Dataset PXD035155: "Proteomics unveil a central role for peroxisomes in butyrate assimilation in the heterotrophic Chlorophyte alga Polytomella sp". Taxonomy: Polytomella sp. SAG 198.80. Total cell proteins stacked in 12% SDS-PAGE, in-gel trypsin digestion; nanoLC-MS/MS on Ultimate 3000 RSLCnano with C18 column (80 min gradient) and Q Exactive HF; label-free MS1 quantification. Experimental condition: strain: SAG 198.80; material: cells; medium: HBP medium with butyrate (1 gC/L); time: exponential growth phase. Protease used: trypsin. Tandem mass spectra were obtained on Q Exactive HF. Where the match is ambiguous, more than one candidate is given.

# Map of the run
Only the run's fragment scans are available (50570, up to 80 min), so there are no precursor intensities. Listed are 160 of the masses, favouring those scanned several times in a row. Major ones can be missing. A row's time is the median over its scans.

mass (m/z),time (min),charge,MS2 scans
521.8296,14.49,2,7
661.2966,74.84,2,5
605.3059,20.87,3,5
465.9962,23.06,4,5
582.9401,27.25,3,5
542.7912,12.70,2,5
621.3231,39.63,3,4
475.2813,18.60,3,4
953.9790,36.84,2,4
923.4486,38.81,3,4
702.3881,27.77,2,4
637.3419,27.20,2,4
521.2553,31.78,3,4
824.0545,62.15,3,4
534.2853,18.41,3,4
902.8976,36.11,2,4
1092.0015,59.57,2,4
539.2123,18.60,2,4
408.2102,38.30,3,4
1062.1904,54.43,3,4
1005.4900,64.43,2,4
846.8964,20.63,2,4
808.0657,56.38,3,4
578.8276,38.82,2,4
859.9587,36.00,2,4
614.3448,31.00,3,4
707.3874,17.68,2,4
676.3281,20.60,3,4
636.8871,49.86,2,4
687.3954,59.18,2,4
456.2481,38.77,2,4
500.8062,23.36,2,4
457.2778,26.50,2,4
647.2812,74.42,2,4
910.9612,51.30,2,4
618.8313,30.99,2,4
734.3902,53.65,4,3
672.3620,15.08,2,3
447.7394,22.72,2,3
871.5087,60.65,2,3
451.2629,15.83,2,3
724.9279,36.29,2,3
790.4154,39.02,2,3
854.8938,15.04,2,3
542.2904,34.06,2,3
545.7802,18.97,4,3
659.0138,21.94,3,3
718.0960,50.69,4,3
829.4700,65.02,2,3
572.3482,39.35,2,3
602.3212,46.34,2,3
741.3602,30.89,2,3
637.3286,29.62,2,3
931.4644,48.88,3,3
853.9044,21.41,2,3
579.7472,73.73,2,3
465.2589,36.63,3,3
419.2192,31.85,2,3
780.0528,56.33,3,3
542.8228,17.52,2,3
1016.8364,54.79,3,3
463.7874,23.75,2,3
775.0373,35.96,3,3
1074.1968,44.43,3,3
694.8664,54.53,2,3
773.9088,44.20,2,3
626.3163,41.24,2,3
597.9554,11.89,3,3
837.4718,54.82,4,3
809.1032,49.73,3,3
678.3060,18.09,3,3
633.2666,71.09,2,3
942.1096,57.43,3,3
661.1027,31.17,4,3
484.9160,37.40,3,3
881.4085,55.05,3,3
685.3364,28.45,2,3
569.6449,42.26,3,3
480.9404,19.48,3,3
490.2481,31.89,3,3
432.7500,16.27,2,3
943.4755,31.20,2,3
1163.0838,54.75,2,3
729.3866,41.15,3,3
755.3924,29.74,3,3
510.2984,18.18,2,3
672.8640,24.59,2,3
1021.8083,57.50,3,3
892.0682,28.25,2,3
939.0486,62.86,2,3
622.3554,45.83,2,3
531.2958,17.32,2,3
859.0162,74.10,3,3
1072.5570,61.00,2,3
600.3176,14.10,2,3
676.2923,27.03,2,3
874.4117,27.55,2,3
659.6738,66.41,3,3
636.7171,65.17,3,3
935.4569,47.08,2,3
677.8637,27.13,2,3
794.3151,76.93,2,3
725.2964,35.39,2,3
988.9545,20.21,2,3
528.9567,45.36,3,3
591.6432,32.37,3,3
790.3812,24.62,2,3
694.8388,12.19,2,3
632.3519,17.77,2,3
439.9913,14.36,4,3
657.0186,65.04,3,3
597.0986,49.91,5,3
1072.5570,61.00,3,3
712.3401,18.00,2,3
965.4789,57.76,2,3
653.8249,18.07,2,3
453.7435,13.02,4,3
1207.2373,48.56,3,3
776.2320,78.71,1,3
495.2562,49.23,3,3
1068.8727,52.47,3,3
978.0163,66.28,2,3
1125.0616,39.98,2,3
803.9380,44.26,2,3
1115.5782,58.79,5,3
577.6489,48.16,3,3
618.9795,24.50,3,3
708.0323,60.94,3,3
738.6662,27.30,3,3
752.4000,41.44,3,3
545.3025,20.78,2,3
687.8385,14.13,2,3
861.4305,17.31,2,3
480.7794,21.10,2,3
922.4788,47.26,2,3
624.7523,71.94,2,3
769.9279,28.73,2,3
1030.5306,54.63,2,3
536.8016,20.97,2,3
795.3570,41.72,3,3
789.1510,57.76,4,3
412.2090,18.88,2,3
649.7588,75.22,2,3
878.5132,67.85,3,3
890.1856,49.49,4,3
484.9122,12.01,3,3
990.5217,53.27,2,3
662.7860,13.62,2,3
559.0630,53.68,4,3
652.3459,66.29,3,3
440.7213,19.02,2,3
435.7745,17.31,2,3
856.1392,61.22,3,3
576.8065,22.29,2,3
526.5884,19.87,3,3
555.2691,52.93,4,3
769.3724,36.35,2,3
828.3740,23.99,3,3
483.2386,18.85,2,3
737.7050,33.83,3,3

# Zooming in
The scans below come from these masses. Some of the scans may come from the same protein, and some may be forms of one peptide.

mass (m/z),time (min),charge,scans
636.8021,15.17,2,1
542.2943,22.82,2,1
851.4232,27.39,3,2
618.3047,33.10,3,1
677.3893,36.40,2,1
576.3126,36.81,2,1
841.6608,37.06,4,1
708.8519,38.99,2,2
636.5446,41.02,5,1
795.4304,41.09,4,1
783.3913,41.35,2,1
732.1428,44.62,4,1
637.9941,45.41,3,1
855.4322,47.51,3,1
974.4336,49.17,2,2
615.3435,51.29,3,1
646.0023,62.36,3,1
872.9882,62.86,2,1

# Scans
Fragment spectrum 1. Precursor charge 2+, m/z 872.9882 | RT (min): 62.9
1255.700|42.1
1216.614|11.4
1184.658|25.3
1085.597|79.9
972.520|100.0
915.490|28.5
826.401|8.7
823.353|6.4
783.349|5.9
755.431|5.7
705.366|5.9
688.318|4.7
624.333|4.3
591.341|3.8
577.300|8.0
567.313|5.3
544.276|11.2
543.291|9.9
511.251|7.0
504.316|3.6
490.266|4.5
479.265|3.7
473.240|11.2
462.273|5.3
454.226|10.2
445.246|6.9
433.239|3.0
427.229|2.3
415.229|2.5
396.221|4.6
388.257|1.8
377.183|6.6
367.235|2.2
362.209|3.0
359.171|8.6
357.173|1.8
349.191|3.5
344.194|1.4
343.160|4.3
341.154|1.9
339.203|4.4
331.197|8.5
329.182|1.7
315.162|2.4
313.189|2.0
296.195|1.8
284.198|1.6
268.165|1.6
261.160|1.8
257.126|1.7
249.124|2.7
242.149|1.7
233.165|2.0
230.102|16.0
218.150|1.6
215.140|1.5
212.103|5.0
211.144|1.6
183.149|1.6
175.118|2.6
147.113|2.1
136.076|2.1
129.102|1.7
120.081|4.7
Interpreted peaks: 147.11 = y1, 218.15 = y2, 349.19 = y3, 462.27 = y4, 577.30 = y5, 705.37 = y6, 915.49 = y8, 972.52 = y9, 1085.60 = y10, 1184.66 = y11, 1255.70 = y12, 377.18 = b3, 490.27 = b4, 129.10 = y1-H2O, 445.25 = y4-NH3, 212.10 = b2-H2O, 359.17 = b3-H2O, 473.24 = b4-NH3, 543.29 = b5-H2O, 544.28 = b5-NH3, 755.43 = b7-H2O, 183.15 = internal PL-CO, 211.14 = internal PL, 233.17 = internal FI-CO, 242.15 = internal LQ, 249.12 = internal TF, 261.16 = internal FI, 268.17 = internal LGP, 284.20 = internal IAV, 339.20 = internal PLQ, 344.19 = internal TFI-H2O, 362.21 = internal TFI, 367.24 = internal VLGP, 396.22 = internal GPLQ, 454.23 = internal PLQD, 567.31 = internal PLQDI, 120.08 = imm(F)
Ranking:
* QTFIAVLGPLQDIMAK	0.99

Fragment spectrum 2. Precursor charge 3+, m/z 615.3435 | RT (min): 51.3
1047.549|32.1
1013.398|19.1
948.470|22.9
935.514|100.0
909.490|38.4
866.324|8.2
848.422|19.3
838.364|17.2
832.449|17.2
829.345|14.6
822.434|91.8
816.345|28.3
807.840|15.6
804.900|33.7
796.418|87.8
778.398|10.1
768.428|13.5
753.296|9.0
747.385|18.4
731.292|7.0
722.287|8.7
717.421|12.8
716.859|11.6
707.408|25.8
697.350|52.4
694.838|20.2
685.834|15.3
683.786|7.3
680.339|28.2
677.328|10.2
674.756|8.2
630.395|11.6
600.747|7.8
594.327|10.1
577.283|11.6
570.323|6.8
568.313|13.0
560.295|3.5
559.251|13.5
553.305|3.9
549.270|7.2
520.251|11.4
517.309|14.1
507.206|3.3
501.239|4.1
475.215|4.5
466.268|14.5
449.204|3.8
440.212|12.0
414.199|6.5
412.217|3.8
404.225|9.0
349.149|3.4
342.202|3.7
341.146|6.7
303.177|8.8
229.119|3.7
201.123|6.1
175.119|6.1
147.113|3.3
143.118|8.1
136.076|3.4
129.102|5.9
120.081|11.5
Interpreted peaks: 147.11 = y1, 466.27 = y4, 594.33 = y5, 707.41 = y6, 822.43 = y7, 935.51 = y8, 229.12 = b2, 697.35 = b6, 796.42 = b7, 909.49 = b8, 129.10 = y1-H2O, 778.40 = b7-H2O, 201.12 = a2, 768.43 = a7, 341.15 = internal PEN, 342.20 = internal LID, 349.15 = internal QGY, 414.20 = internal DLQG, 440.21 = internal PENV, 136.08 = imm(Y)
Ranking:
* DLKPENVLIDLQGYVK	0.99

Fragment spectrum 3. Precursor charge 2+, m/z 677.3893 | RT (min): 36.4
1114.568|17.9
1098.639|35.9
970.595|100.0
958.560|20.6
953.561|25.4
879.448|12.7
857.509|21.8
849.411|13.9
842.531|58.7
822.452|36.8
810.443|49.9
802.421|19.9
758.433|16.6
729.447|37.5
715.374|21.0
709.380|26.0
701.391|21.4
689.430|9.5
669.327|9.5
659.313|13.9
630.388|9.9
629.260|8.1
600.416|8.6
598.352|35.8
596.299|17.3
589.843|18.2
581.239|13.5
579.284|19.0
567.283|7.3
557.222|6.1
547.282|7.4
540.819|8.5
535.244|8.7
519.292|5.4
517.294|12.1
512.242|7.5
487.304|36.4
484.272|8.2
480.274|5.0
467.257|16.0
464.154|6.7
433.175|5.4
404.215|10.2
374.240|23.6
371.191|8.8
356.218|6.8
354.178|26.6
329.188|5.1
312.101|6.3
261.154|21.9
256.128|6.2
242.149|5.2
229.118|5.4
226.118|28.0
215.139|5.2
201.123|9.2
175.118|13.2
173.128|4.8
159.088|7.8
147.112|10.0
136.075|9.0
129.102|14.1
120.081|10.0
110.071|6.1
Interpreted peaks: 147.11 = y1, 261.15 = y2, 374.24 = y3, 600.42 = y5, 729.45 = y6, 842.53 = y7, 970.60 = y8, 1098.64 = y9, 598.35 = y10++, 256.13 = b3, 512.24 = b5, 129.10 = y1-H2O, 356.22 = y6-H2O++, 953.56 = y8-NH3, 540.82 = y9-H2O++, 589.84 = y10-NH3++, 354.18 = internal PQQ, 371.19 = internal QLE, 467.26 = internal PQQL, 484.27 = internal QLEL, 596.30 = internal PQQLE, 709.38 = internal PQQLEL
Ranking:
* ASPQQLELLLNK	0.99

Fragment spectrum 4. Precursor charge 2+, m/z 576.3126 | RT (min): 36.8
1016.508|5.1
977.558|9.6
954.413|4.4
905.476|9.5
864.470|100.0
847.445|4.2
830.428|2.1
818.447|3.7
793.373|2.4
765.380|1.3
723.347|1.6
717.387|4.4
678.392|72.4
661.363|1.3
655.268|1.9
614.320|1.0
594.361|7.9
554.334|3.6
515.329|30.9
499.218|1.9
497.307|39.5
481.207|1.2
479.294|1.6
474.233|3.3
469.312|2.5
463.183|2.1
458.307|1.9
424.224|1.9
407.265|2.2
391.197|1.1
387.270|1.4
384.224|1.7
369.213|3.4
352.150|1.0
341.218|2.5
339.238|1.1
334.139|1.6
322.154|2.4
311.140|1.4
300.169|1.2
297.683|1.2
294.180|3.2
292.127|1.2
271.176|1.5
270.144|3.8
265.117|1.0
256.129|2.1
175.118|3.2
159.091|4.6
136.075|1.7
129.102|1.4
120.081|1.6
Interpreted peaks: 175.12 = y1, 387.27 = y3, 458.31 = y4, 515.33 = y5, 678.39 = y6, 864.47 = y7, 977.56 = y8, 474.23 = b4, 271.18 = y2-NH3, 661.36 = y6-NH3, 847.45 = y7-NH3, 424.22 = y7-NH3++, 270.14 = b3-H2O, 292.13 = internal YGA, 300.17 = internal IW, 341.22 = internal GAVL, 391.20 = internal YGAV, 136.08 = imm(Y), 159.09 = imm(W)
Ranking:
* SSIWYGAVLR	0.99

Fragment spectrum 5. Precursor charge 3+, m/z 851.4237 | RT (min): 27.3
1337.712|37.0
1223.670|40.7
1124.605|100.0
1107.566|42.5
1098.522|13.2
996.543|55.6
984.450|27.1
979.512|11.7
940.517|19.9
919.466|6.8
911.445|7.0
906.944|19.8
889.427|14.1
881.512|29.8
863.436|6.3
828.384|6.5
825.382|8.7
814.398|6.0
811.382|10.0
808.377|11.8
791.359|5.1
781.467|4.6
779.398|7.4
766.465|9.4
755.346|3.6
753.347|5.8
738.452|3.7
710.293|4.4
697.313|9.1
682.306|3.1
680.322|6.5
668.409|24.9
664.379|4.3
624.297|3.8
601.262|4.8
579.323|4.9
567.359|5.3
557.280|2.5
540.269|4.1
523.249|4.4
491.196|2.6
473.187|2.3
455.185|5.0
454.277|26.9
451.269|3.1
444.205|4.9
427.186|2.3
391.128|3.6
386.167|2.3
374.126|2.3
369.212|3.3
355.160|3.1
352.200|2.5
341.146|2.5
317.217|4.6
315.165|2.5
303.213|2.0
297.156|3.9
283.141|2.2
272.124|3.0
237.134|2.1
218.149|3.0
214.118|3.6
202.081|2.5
Interpreted peaks: 218.15 = y2, 317.22 = y3, 454.28 = y4, 567.36 = y5, 668.41 = y6, 881.51 = y8, 996.54 = y9, 1124.61 = y10, 1223.67 = y11, 1337.71 = y12, 919.47 = y17++, 272.12 = b3, 386.17 = b4, 979.51 = y9-NH3, 1107.57 = y10-NH3, 455.19 = b5-H2O, 697.31 = b7-H2O, 811.38 = b8-NH3, 202.08 = internal NS, 214.12 = internal VN, 237.13 = internal HV, 297.16 = internal NSI-H2O, 315.17 = internal NSI, 444.21 = internal NSIE
Ranking:
* GDVNSIEIGDNTNVQDNVTIHVAK	0.99

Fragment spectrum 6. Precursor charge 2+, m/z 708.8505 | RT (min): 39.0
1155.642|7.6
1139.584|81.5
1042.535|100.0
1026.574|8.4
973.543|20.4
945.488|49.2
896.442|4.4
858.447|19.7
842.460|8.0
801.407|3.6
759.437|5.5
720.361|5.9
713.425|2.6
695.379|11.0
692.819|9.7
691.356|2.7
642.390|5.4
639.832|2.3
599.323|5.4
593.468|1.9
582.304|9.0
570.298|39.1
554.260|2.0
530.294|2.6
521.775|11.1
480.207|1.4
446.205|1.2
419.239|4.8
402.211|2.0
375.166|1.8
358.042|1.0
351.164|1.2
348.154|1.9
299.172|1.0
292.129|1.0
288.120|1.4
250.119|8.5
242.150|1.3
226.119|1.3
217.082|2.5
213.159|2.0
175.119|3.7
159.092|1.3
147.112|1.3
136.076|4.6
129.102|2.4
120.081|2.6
Interpreted peaks: 175.12 = y1, 419.24 = y3, 582.30 = y4, 695.38 = y5, 858.45 = y6, 945.49 = y7, 1042.54 = y8, 521.78 = y8++, 1139.58 = y9, 570.30 = y9++, 375.17 = b3, 402.21 = y3-NH3, 250.12 = a2, 348.15 = internal PSY, 120.08 = imm(F), 136.08 = imm(Y)
Ranking:
* NYPPSYLYPFR	0.99

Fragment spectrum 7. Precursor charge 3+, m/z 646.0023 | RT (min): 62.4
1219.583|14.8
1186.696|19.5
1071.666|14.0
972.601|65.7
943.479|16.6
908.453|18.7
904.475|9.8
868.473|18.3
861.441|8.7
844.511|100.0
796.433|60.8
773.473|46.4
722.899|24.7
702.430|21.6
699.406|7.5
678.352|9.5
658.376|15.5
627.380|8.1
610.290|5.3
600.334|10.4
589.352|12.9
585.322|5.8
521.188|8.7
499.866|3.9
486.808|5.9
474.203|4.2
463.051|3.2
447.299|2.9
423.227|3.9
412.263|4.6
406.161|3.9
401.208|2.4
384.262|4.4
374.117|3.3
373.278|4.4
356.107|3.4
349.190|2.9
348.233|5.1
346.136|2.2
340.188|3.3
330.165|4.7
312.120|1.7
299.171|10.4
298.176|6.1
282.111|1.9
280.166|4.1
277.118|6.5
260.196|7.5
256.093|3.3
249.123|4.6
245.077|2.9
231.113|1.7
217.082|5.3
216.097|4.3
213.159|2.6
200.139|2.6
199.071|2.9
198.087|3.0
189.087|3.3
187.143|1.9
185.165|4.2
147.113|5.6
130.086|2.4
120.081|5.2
Interpreted peaks: 147.11 = y1, 260.20 = y2, 373.28 = y3, 187.14 = y3++, 589.35 = y5, 702.43 = y6, 773.47 = y7, 844.51 = y8, 972.60 = y9, 486.81 = y9++, 1071.67 = y10, 1186.70 = y11, 658.38 = y12++, 722.90 = y13++, 796.43 = y14++, 904.48 = y16++, 216.10 = b3, 130.09 = y1-NH3, 198.09 = b3-H2O, 474.20 = b5-H2O, 189.09 = internal SE-CO, 199.07 = internal SE-H2O, 200.14 = internal KA, 217.08 = internal SE, 245.08 = internal ED, 249.12 = internal EF-CO, 277.12 = internal EF, 330.17 = internal LTD, 356.11 = internal EED-H2O, 374.12 = internal EED, 384.26 = internal KAAL, 406.16 = internal EFE, 521.19 = internal FEED, 120.08 = imm(F)
Ranking:
* AGSEFEEDVKAALTDILK	0.99

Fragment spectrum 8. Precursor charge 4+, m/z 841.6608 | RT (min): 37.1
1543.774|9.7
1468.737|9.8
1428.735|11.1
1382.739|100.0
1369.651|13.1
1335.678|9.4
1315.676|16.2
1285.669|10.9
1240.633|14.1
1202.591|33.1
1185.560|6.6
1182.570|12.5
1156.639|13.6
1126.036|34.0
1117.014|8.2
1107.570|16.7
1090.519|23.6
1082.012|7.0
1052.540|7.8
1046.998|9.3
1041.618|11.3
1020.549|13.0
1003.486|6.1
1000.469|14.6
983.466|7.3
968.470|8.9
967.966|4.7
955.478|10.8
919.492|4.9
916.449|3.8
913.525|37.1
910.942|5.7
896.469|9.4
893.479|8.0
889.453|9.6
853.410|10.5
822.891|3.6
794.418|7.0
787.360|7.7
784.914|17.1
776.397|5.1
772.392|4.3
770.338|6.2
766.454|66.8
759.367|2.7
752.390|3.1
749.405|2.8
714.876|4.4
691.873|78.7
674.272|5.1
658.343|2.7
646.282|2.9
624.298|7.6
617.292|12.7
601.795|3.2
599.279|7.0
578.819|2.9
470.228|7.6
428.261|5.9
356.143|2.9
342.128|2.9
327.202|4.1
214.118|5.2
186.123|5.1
Interpreted peaks: 624.30 = y5, 752.39 = y6, 889.45 = y7, 1202.59 = y10, 601.80 = y10++, 1315.68 = y11, 658.34 = y11++, 1428.74 = y12, 714.88 = y12++, 1543.77 = y13, 772.39 = y13++, 910.94 = y15++, 967.97 = y16++, 1003.49 = y17++, 1047.00 = y18++, 1090.52 = y19++, 1126.04 = y20++, 1182.57 = y21++, 214.12 = b2, 327.20 = b3, 853.41 = b8, 1000.47 = b9, 1185.56 = y10-NH3, 1082.01 = y19-NH3++, 1117.01 = y20-H2O++, 186.12 = a2, 356.14 = internal PEE, 674.27 = internal PEENGF, 968.47 = y16++ isotope
Ranking:
* NVLPEENGFIASSANNYDLLGQQHKFENSK	0.99

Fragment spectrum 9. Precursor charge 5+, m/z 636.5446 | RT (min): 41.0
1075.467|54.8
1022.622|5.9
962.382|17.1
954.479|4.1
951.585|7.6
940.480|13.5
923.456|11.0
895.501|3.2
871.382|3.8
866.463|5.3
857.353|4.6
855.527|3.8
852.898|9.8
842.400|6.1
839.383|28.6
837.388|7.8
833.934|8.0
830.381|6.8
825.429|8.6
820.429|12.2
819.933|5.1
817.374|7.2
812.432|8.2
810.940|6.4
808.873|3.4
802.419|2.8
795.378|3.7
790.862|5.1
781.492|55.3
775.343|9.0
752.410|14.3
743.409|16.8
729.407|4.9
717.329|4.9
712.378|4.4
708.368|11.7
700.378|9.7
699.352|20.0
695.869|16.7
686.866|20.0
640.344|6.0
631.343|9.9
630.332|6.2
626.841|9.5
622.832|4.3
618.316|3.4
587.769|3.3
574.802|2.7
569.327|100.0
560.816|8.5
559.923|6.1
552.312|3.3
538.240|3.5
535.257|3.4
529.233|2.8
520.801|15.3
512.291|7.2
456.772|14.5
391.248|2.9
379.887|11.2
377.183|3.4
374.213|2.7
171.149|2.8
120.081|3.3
Interpreted peaks: 456.77 = y8++, 520.80 = y9++, 569.33 = y10++, 379.89 = y10+++, 626.84 = y11++, 700.38 = y12++, 695.87 = b12++, 752.41 = b13++, 833.93 = b14++, 895.50 = y8-NH3, 512.29 = y9-NH3++, 560.82 = y10-NH3++, 622.83 = b11-H2O++, 686.87 = b12-H2O++, 743.41 = b13-H2O++, 825.43 = b14-NH3++, 120.08 = imm(F)
Ranking:
* ELLEDKNLAVHQLYIFDPQTQLAARPR	0.90

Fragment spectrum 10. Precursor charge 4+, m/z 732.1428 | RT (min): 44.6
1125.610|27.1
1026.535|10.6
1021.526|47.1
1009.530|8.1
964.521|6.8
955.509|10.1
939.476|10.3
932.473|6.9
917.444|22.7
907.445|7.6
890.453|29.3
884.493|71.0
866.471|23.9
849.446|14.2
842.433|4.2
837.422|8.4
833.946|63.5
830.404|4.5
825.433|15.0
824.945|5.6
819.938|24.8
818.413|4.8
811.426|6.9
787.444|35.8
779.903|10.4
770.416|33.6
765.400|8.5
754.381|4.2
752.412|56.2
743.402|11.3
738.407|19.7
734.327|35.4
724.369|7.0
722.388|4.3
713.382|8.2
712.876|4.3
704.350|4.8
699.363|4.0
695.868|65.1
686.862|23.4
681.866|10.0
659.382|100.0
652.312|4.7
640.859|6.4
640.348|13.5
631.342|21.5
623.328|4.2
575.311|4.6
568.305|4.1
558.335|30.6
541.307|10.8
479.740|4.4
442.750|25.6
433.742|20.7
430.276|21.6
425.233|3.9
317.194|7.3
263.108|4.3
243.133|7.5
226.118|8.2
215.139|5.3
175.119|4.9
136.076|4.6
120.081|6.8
Relative to scan 9, this peptide measures about 253.14 Da lighter. The peaks in common include that scan's b12++, b13++ and b14++. Shifted by that mass, divided by the ion's charge: that scan's y10++ to 442.75 (y8++ here).
Interpreted peaks: 175.12 = y1, 317.19 = y3, 430.28 = y4, 558.34 = y5, 659.38 = y6, 787.44 = y7, 884.49 = y8, 442.75 = y8++, 243.13 = b2, 842.43 = b7, 955.51 = b8, 1026.54 = b9, 1125.61 = b10, 695.87 = b12++, 752.41 = b13++, 833.95 = b14++, 1021.53 = b17++, 541.31 = y5-NH3, 770.42 = y7-NH3, 433.74 = y8-H2O++, 1009.53 = b9-NH3, 623.33 = b11-NH3++, 686.86 = b12-H2O++, 743.40 = b13-H2O++, 824.95 = b14-H2O++, 825.43 = b14-NH3++, 215.14 = a2, 226.12 = internal PQ, 568.31 = internal PQTQL, 120.08 = imm(F), 136.08 = imm(Y)
Ranking:
* ELLEDKNLAVHQLYIFDPQTQLAAR	0.99

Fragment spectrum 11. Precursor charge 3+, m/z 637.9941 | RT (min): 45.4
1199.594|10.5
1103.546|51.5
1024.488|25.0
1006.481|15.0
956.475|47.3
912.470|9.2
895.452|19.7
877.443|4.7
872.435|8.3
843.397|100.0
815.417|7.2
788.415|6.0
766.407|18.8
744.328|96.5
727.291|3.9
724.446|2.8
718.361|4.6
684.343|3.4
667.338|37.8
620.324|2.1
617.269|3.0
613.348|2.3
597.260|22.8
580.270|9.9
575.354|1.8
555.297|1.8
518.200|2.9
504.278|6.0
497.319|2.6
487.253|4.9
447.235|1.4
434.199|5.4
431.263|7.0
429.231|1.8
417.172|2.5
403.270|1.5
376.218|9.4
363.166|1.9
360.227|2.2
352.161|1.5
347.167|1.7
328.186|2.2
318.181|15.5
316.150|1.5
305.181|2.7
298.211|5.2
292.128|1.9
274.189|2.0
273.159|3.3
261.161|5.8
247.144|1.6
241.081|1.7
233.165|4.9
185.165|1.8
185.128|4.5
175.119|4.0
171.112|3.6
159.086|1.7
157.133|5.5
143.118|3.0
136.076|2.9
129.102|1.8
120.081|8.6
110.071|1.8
Interpreted peaks: 305.18 = y3, 376.22 = y4, 504.28 = y5, 667.34 = y6, 766.41 = y7, 895.45 = y8, 1024.49 = y9, 185.13 = b2, 298.21 = b3, 613.35 = b6, 129.10 = y1-H2O, 487.25 = y5-NH3, 877.44 = y8-H2O, 1006.48 = y9-H2O, 157.13 = a2, 316.15 = internal VDT, 328.19 = internal LVD, 363.17 = internal YQA, 429.23 = internal LVDT, 120.08 = imm(F), 136.08 = imm(Y)
Ranking:
* ALLVDTFQEEVYQAGTK	0.99

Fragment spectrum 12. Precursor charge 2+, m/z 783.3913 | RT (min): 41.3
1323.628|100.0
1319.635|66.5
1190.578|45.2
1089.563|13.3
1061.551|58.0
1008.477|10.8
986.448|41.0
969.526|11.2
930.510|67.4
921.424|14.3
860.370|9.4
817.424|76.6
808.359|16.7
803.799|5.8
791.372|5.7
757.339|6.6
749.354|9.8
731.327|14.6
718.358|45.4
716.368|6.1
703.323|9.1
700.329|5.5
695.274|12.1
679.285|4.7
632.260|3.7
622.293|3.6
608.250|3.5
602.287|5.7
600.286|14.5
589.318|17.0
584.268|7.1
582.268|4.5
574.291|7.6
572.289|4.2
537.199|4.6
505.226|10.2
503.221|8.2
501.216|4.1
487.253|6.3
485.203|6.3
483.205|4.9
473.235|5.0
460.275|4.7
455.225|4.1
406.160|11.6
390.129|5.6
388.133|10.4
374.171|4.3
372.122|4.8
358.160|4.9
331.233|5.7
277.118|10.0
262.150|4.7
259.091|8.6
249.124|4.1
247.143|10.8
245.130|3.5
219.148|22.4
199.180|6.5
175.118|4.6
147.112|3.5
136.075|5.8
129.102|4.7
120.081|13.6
Interpreted peaks: 147.11 = y1, 331.23 = y3, 460.28 = y4, 589.32 = y5, 718.36 = y6, 817.42 = y7, 930.51 = y8, 1061.55 = y9, 1319.64 = y11, 247.14 = b2, 505.23 = b4, 749.35 = b6, 129.10 = y1-H2O, 572.29 = y5-NH3, 219.15 = a2, 245.13 = internal ML, 249.12 = internal FE-CO, 259.09 = internal EE, 277.12 = internal FE, 358.16 = internal VEE, 372.12 = internal EEM-H2O, 374.17 = internal EML, 388.13 = internal EEE, 390.13 = internal EEM, 406.16 = internal FEE, 501.22 = internal EEEI, 537.20 = internal FEEM, 120.08 = imm(F)
Ranking:
* VFEEMLVEEEIAK	0.99

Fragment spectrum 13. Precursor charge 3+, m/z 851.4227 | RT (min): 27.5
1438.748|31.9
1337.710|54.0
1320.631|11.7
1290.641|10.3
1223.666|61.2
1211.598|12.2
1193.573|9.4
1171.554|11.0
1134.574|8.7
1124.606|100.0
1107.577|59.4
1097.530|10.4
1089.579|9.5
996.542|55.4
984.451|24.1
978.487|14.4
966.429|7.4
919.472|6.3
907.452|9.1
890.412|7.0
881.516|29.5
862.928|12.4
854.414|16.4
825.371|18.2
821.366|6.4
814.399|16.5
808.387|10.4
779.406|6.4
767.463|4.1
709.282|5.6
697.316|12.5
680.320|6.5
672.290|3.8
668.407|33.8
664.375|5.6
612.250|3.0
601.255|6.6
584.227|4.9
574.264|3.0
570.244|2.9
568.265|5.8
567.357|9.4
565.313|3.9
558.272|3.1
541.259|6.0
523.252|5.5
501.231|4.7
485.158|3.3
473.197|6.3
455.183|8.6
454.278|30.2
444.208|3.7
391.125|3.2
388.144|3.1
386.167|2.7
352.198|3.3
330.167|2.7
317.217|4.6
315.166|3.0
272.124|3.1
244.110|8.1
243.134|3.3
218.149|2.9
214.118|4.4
The same precursor as scan 5 and at about the same time. Recurring here: scan 5's y5, y6, y8, y9, y10, y11, y12 and y17++.
Interpreted peaks: 218.15 = y2, 317.22 = y3, 454.28 = y4, 567.36 = y5, 668.41 = y6, 767.46 = y7, 881.52 = y8, 996.54 = y9, 1124.61 = y10, 1223.67 = y11, 1337.71 = y12, 1438.75 = y13, 862.93 = y16++, 919.47 = y17++, 272.12 = b3, 386.17 = b4, 473.20 = b5, 1107.58 = y10-NH3, 854.41 = y16-NH3++, 455.18 = b5-H2O, 568.27 = b6-H2O, 697.32 = b7-H2O, 214.12 = internal VN, 243.13 = internal IE, 315.17 = internal NSI, 330.17 = internal SIE, 352.20 = internal TIH, 388.14 = internal GDNT, 444.21 = internal NSIE
Ranking:
* GDVNSIEIGDNTNVQDNVTIHVAK	0.99

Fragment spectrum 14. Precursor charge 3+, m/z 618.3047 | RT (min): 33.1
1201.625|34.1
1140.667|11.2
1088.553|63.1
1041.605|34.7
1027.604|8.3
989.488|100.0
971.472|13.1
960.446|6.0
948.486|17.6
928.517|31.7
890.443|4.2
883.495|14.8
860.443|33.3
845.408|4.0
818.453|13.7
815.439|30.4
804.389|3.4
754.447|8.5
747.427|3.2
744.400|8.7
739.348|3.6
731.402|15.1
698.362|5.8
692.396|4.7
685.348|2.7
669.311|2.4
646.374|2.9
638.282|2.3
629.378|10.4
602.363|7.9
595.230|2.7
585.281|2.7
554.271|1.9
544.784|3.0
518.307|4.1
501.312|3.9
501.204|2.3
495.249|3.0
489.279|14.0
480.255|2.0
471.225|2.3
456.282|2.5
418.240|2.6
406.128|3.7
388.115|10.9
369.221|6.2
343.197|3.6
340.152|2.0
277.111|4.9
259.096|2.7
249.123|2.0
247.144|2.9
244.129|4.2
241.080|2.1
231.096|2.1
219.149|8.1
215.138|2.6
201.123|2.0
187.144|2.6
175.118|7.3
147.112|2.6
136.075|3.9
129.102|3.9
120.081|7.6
Interpreted peaks: 175.12 = y1, 418.24 = y3, 489.28 = y4, 602.36 = y5, 731.40 = y6, 860.44 = y7, 989.49 = y8, 495.25 = y8++, 1088.55 = y9, 544.78 = y9++, 1201.63 = y10, 585.28 = y14+++, 247.14 = b2, 971.47 = y8-H2O, 219.15 = a2, 244.13 = internal KD, 388.12 = internal EEM(ox)-H2O, 406.13 = internal EEM(ox), 120.08 = imm(F)
Ranking:
* VFEEM(ox)LVEEEIAKDR	0.99

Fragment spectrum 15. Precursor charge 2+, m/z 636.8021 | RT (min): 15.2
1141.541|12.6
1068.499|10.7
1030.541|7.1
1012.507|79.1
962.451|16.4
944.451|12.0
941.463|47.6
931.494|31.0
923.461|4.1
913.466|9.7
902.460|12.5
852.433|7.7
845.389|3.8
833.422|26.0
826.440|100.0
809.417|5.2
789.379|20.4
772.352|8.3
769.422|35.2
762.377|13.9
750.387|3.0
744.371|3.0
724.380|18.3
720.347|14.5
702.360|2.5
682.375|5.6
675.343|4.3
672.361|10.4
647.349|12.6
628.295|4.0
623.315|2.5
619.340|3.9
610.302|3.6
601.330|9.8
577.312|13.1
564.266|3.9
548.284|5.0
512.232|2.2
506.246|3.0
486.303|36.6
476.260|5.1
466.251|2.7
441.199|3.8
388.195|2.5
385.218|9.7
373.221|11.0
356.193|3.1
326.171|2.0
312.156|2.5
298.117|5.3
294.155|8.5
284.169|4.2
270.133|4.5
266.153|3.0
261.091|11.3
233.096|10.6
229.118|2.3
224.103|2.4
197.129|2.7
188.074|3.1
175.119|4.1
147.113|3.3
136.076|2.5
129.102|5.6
Interpreted peaks: 175.12 = y1, 373.22 = y3, 486.30 = y4, 601.33 = y5, 672.36 = y6, 769.42 = y7, 385.22 = y7++, 826.44 = y8, 941.46 = y9, 1012.51 = y10, 1141.54 = y11, 261.09 = b2, 356.19 = y3-NH3, 809.42 = y8-NH3, 923.46 = y9-H2O, 233.10 = a2, 229.12 = internal DL, 326.17 = internal DLP
Ranking:
* MEADGPADLPTR	0.90

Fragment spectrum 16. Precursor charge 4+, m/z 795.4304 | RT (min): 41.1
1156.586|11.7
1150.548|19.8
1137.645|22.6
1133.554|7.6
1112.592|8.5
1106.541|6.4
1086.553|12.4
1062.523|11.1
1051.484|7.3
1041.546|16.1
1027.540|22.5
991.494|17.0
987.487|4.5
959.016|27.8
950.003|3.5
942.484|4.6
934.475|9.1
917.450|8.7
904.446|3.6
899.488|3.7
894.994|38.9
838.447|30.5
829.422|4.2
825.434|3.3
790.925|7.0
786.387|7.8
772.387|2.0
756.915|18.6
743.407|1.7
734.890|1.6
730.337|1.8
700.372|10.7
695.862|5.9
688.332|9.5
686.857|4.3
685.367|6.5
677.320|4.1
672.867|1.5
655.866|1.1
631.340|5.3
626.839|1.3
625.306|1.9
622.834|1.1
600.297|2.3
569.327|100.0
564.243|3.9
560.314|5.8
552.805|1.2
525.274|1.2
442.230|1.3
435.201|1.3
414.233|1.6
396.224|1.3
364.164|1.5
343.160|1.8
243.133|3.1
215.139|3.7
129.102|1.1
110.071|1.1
The same neutral mass as scan 9, at another charge and at about the same time. Recurring here: that scan's b12++, y10++, y11++ and y12++.
Interpreted peaks: 1137.65 = y10, 569.33 = y10++, 626.84 = y11++, 700.37 = y12++, 756.92 = y13++, 838.45 = y14++, 894.99 = y15++, 959.02 = y16++, 1027.54 = y17++, 685.37 = y17+++, 1112.59 = y19++, 243.13 = b2, 695.86 = b12++, 622.83 = b11-H2O++, 686.86 = b12-H2O++, 743.41 = b13-H2O++, 825.43 = b14-NH3++, 215.14 = a2, 790.93 = p-H2O++++, 414.23 = internal TQLA, 110.07 = imm(H)
Ranking:
* ELLEDKNLAVHQLYIFDPQTQLAARPR	0.90

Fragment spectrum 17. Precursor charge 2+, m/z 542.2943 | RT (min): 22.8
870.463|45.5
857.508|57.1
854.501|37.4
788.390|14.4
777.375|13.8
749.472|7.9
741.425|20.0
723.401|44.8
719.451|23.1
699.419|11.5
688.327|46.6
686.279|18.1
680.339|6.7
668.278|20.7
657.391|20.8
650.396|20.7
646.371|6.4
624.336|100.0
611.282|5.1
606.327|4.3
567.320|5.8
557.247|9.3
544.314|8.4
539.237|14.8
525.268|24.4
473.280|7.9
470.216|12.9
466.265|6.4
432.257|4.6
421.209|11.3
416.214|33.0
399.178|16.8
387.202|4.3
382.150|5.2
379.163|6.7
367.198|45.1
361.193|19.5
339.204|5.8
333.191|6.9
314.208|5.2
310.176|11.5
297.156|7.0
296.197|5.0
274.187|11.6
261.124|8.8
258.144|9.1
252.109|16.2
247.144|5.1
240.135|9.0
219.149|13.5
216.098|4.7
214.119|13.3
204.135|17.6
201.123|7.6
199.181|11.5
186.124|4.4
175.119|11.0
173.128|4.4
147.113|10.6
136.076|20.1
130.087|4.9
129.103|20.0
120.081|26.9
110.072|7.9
Interpreted peaks: 147.11 = y1, 204.14 = y2, 367.20 = y3, 466.27 = y4, 567.32 = y5, 624.34 = y6, 723.40 = y7, 870.46 = y8, 214.12 = b3, 361.19 = b4, 129.10 = y1-H2O, 130.09 = y1-NH3, 606.33 = y6-H2O, 186.12 = a3, 333.19 = a4, 240.14 = internal VGT-H2O, 258.14 = internal VGT, 421.21 = internal GTVY, 120.08 = imm(F), 136.08 = imm(Y)
Ranking:
* GGVFVGTVYGK	0.99
Probably mixed in: LLSLLKPDGK (2+), giving 314.21 = b3, 416.21 = y4, 657.39 = y6, 857.51 = y8

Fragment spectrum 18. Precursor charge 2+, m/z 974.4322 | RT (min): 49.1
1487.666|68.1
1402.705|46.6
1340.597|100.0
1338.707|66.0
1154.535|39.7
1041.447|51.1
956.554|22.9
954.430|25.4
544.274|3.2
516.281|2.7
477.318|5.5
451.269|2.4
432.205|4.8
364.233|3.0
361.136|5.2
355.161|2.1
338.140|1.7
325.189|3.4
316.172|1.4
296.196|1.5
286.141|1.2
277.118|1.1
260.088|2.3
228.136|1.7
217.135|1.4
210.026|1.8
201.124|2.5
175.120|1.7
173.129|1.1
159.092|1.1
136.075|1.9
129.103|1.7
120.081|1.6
Interpreted peaks: 175.12 = y1, 432.21 = y3, 954.43 = y7, 1041.45 = y8, 1154.54 = y9, 1340.60 = y11, 1487.67 = y12, 361.14 = b4, 173.13 = internal IS-CO, 201.12 = internal IS, 260.09 = internal SGD, 120.08 = imm(F), 136.08 = imm(Y)
Ranking:
* TSGDVFGEISLMYDC(cam)PR via the M+1 peak	0.99

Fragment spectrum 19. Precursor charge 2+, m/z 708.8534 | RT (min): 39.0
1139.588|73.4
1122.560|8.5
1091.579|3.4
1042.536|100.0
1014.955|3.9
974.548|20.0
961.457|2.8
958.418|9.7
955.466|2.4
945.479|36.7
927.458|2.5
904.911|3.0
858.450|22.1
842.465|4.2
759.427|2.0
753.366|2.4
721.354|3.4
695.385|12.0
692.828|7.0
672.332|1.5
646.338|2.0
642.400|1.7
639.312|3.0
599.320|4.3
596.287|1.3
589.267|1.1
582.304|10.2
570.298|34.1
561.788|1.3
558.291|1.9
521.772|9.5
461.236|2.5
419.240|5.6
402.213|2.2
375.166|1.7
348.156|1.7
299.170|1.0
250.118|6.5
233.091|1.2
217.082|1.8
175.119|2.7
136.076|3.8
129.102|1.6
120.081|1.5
Same precursor as scan 6 and at about the same time. Recurring here: that scan's y4, y5, y6, y7, y8, y8++, y9 and y9++.
Interpreted peaks: 175.12 = y1, 419.24 = y3, 582.30 = y4, 695.39 = y5, 858.45 = y6, 945.48 = y7, 1042.54 = y8, 521.77 = y8++, 1139.59 = y9, 570.30 = y9++, 375.17 = b3, 402.21 = y3-NH3, 1122.56 = y9-NH3, 561.79 = y9-NH3++, 250.12 = a2, 348.16 = internal PSY, 461.24 = internal PSYL, 558.29 = internal PPSYL, 721.35 = internal PPSYLY, 120.08 = imm(F), 136.08 = imm(Y)
Ranking:
* NYPPSYLYPFR	0.99

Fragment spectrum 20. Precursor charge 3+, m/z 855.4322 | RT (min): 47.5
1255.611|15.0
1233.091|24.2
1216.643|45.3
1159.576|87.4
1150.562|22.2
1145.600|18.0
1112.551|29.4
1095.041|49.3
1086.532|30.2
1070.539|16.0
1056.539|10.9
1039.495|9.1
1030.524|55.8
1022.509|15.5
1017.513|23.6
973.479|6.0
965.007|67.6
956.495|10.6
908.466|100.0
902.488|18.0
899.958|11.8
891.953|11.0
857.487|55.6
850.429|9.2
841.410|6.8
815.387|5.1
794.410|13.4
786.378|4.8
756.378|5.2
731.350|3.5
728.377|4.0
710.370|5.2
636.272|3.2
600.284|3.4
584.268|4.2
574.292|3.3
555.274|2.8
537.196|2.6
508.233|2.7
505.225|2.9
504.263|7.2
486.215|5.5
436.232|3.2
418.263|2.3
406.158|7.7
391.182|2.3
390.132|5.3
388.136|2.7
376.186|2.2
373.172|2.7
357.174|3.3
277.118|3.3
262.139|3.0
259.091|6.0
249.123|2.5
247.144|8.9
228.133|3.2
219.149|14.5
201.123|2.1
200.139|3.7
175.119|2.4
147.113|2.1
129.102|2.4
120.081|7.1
Compared with scan 12, this peptide measures about 998.51 Da heavier. The peaks in common include that scan's b2, b4 and y1.
Interpreted peaks: 147.11 = y1, 262.14 = y2, 391.18 = y3, 504.26 = y4, 902.49 = y7, 1017.51 = y8, 1145.60 = y9, 1216.64 = y10, 794.41 = y13++, 908.47 = y15++, 965.01 = y16++, 1030.52 = y17++, 1095.04 = y18++, 1159.58 = y19++, 1233.09 = y20++, 247.14 = b2, 376.19 = b3, 505.23 = b4, 636.27 = b5, 129.10 = y1-H2O, 373.17 = y3-H2O, 728.38 = y6-H2O, 850.43 = y14-NH3++, 899.96 = y15-NH3++, 956.50 = y16-NH3++, 1086.53 = y18-NH3++, 1150.56 = y19-H2O++, 731.35 = b6-H2O, 1022.51 = b17-NH3++, 219.15 = a2, 200.14 = internal AK, 249.12 = internal FE-CO, 259.09 = internal EE, 277.12 = internal FE, 390.13 = internal EEM, 406.16 = internal FEE, 537.20 = internal FEEM, 120.08 = imm(F)
Ranking:
* VFEEMLVEEEIAKDRELLEDK	0.99

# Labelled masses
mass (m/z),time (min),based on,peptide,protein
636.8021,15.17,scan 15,MEADGPADLPTR,cGMP-dependent protein kinase (A0A7S0USJ8)
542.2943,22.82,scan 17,GGVFVGTVYGK,Tudor domain-containing protein (A0A7S0UTR3)
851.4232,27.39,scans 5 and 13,GDVNSIEIGDNTNVQDNVTIHVAK,Gamma carbonic anhydrase (A0A7S0YK00)
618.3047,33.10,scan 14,VFEEM(ox)LVEEEIAKDR,Gamma carbonic anhydrase (A0A7S0YK00)
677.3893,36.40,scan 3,ASPQQLELLLNK,NLE domain-containing protein (A0A7S0YIW1)
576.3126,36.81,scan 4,SSIWYGAVLR,Gamma carbonic anhydrase (A0A7S0YK00)
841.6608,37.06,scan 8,NVLPEENGFIASSANNYDLLGQQHKFENSK,Gamma carbonic anhydrase (A0A7S0YK00)
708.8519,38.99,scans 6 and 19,NYPPSYLYPFR,Gamma carbonic anhydrase (A0A7S0YK00)
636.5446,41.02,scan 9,ELLEDKNLAVHQLYIFDPQTQLAARPR,Gamma carbonic anhydrase (A0A7S0YK00)
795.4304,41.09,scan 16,ELLEDKNLAVHQLYIFDPQTQLAARPR,Gamma carbonic anhydrase (A0A7S0YK00)
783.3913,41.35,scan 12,VFEEMLVEEEIAK,Gamma carbonic anhydrase (A0A7S0YK00)
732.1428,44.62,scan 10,ELLEDKNLAVHQLYIFDPQTQLAAR,Gamma carbonic anhydrase (A0A7S0YK00)
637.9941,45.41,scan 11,ALLVDTFQEEVYQAGTK,cGMP-dependent protein kinase (A0A7S0USJ8)
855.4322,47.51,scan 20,VFEEMLVEEEIAKDRELLEDK,Gamma carbonic anhydrase (A0A7S0YK00)
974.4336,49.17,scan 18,TSGDVFGEISLMYDC(cam)PR via the M+1 peak,cGMP-dependent protein kinase (A0A7S0USJ8)
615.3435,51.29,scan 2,DLKPENVLIDLQGYVK,cGMP-dependent protein kinase (A0A7S0USJ8)
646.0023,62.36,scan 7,AGSEFEEDVKAALTDILK,Tudor domain-containing protein (A0A7S0UTR3)
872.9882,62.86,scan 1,QTFIAVLGPLQDIMAK,cGMP-dependent protein kinase (A0A7S0USJ8)

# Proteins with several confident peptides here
- Scans 1, 2, 11, 15 and 18: 5 peptides of cGMP-dependent protein kinase (PPAR00522_LOCUS3358, A0A7S0USJ8, Polytomella parva). These scans cover residues 8-19, 131-147, 201-217, 283-298 and 535-550 of its 732 residues.
- Scans 4, 5, 6, 8, 9, 10, 12, 13, 14, 16, 19 and 20: 9 peptides of Gamma carbonic anhydrase (PPAR00522_LOCUS14646, A0A7S0YK00, Polytomella parva). These scans cover residues 6-16, 124-157 and 238-309 of its 310 residues.
- Scans 7 and 17: 2 peptides of Tudor domain-containing protein (PPAR00522_LOCUS8100, A0A7S0UTR3, Polytomella parva). These scans cover residues 183-211 of its 261 residues.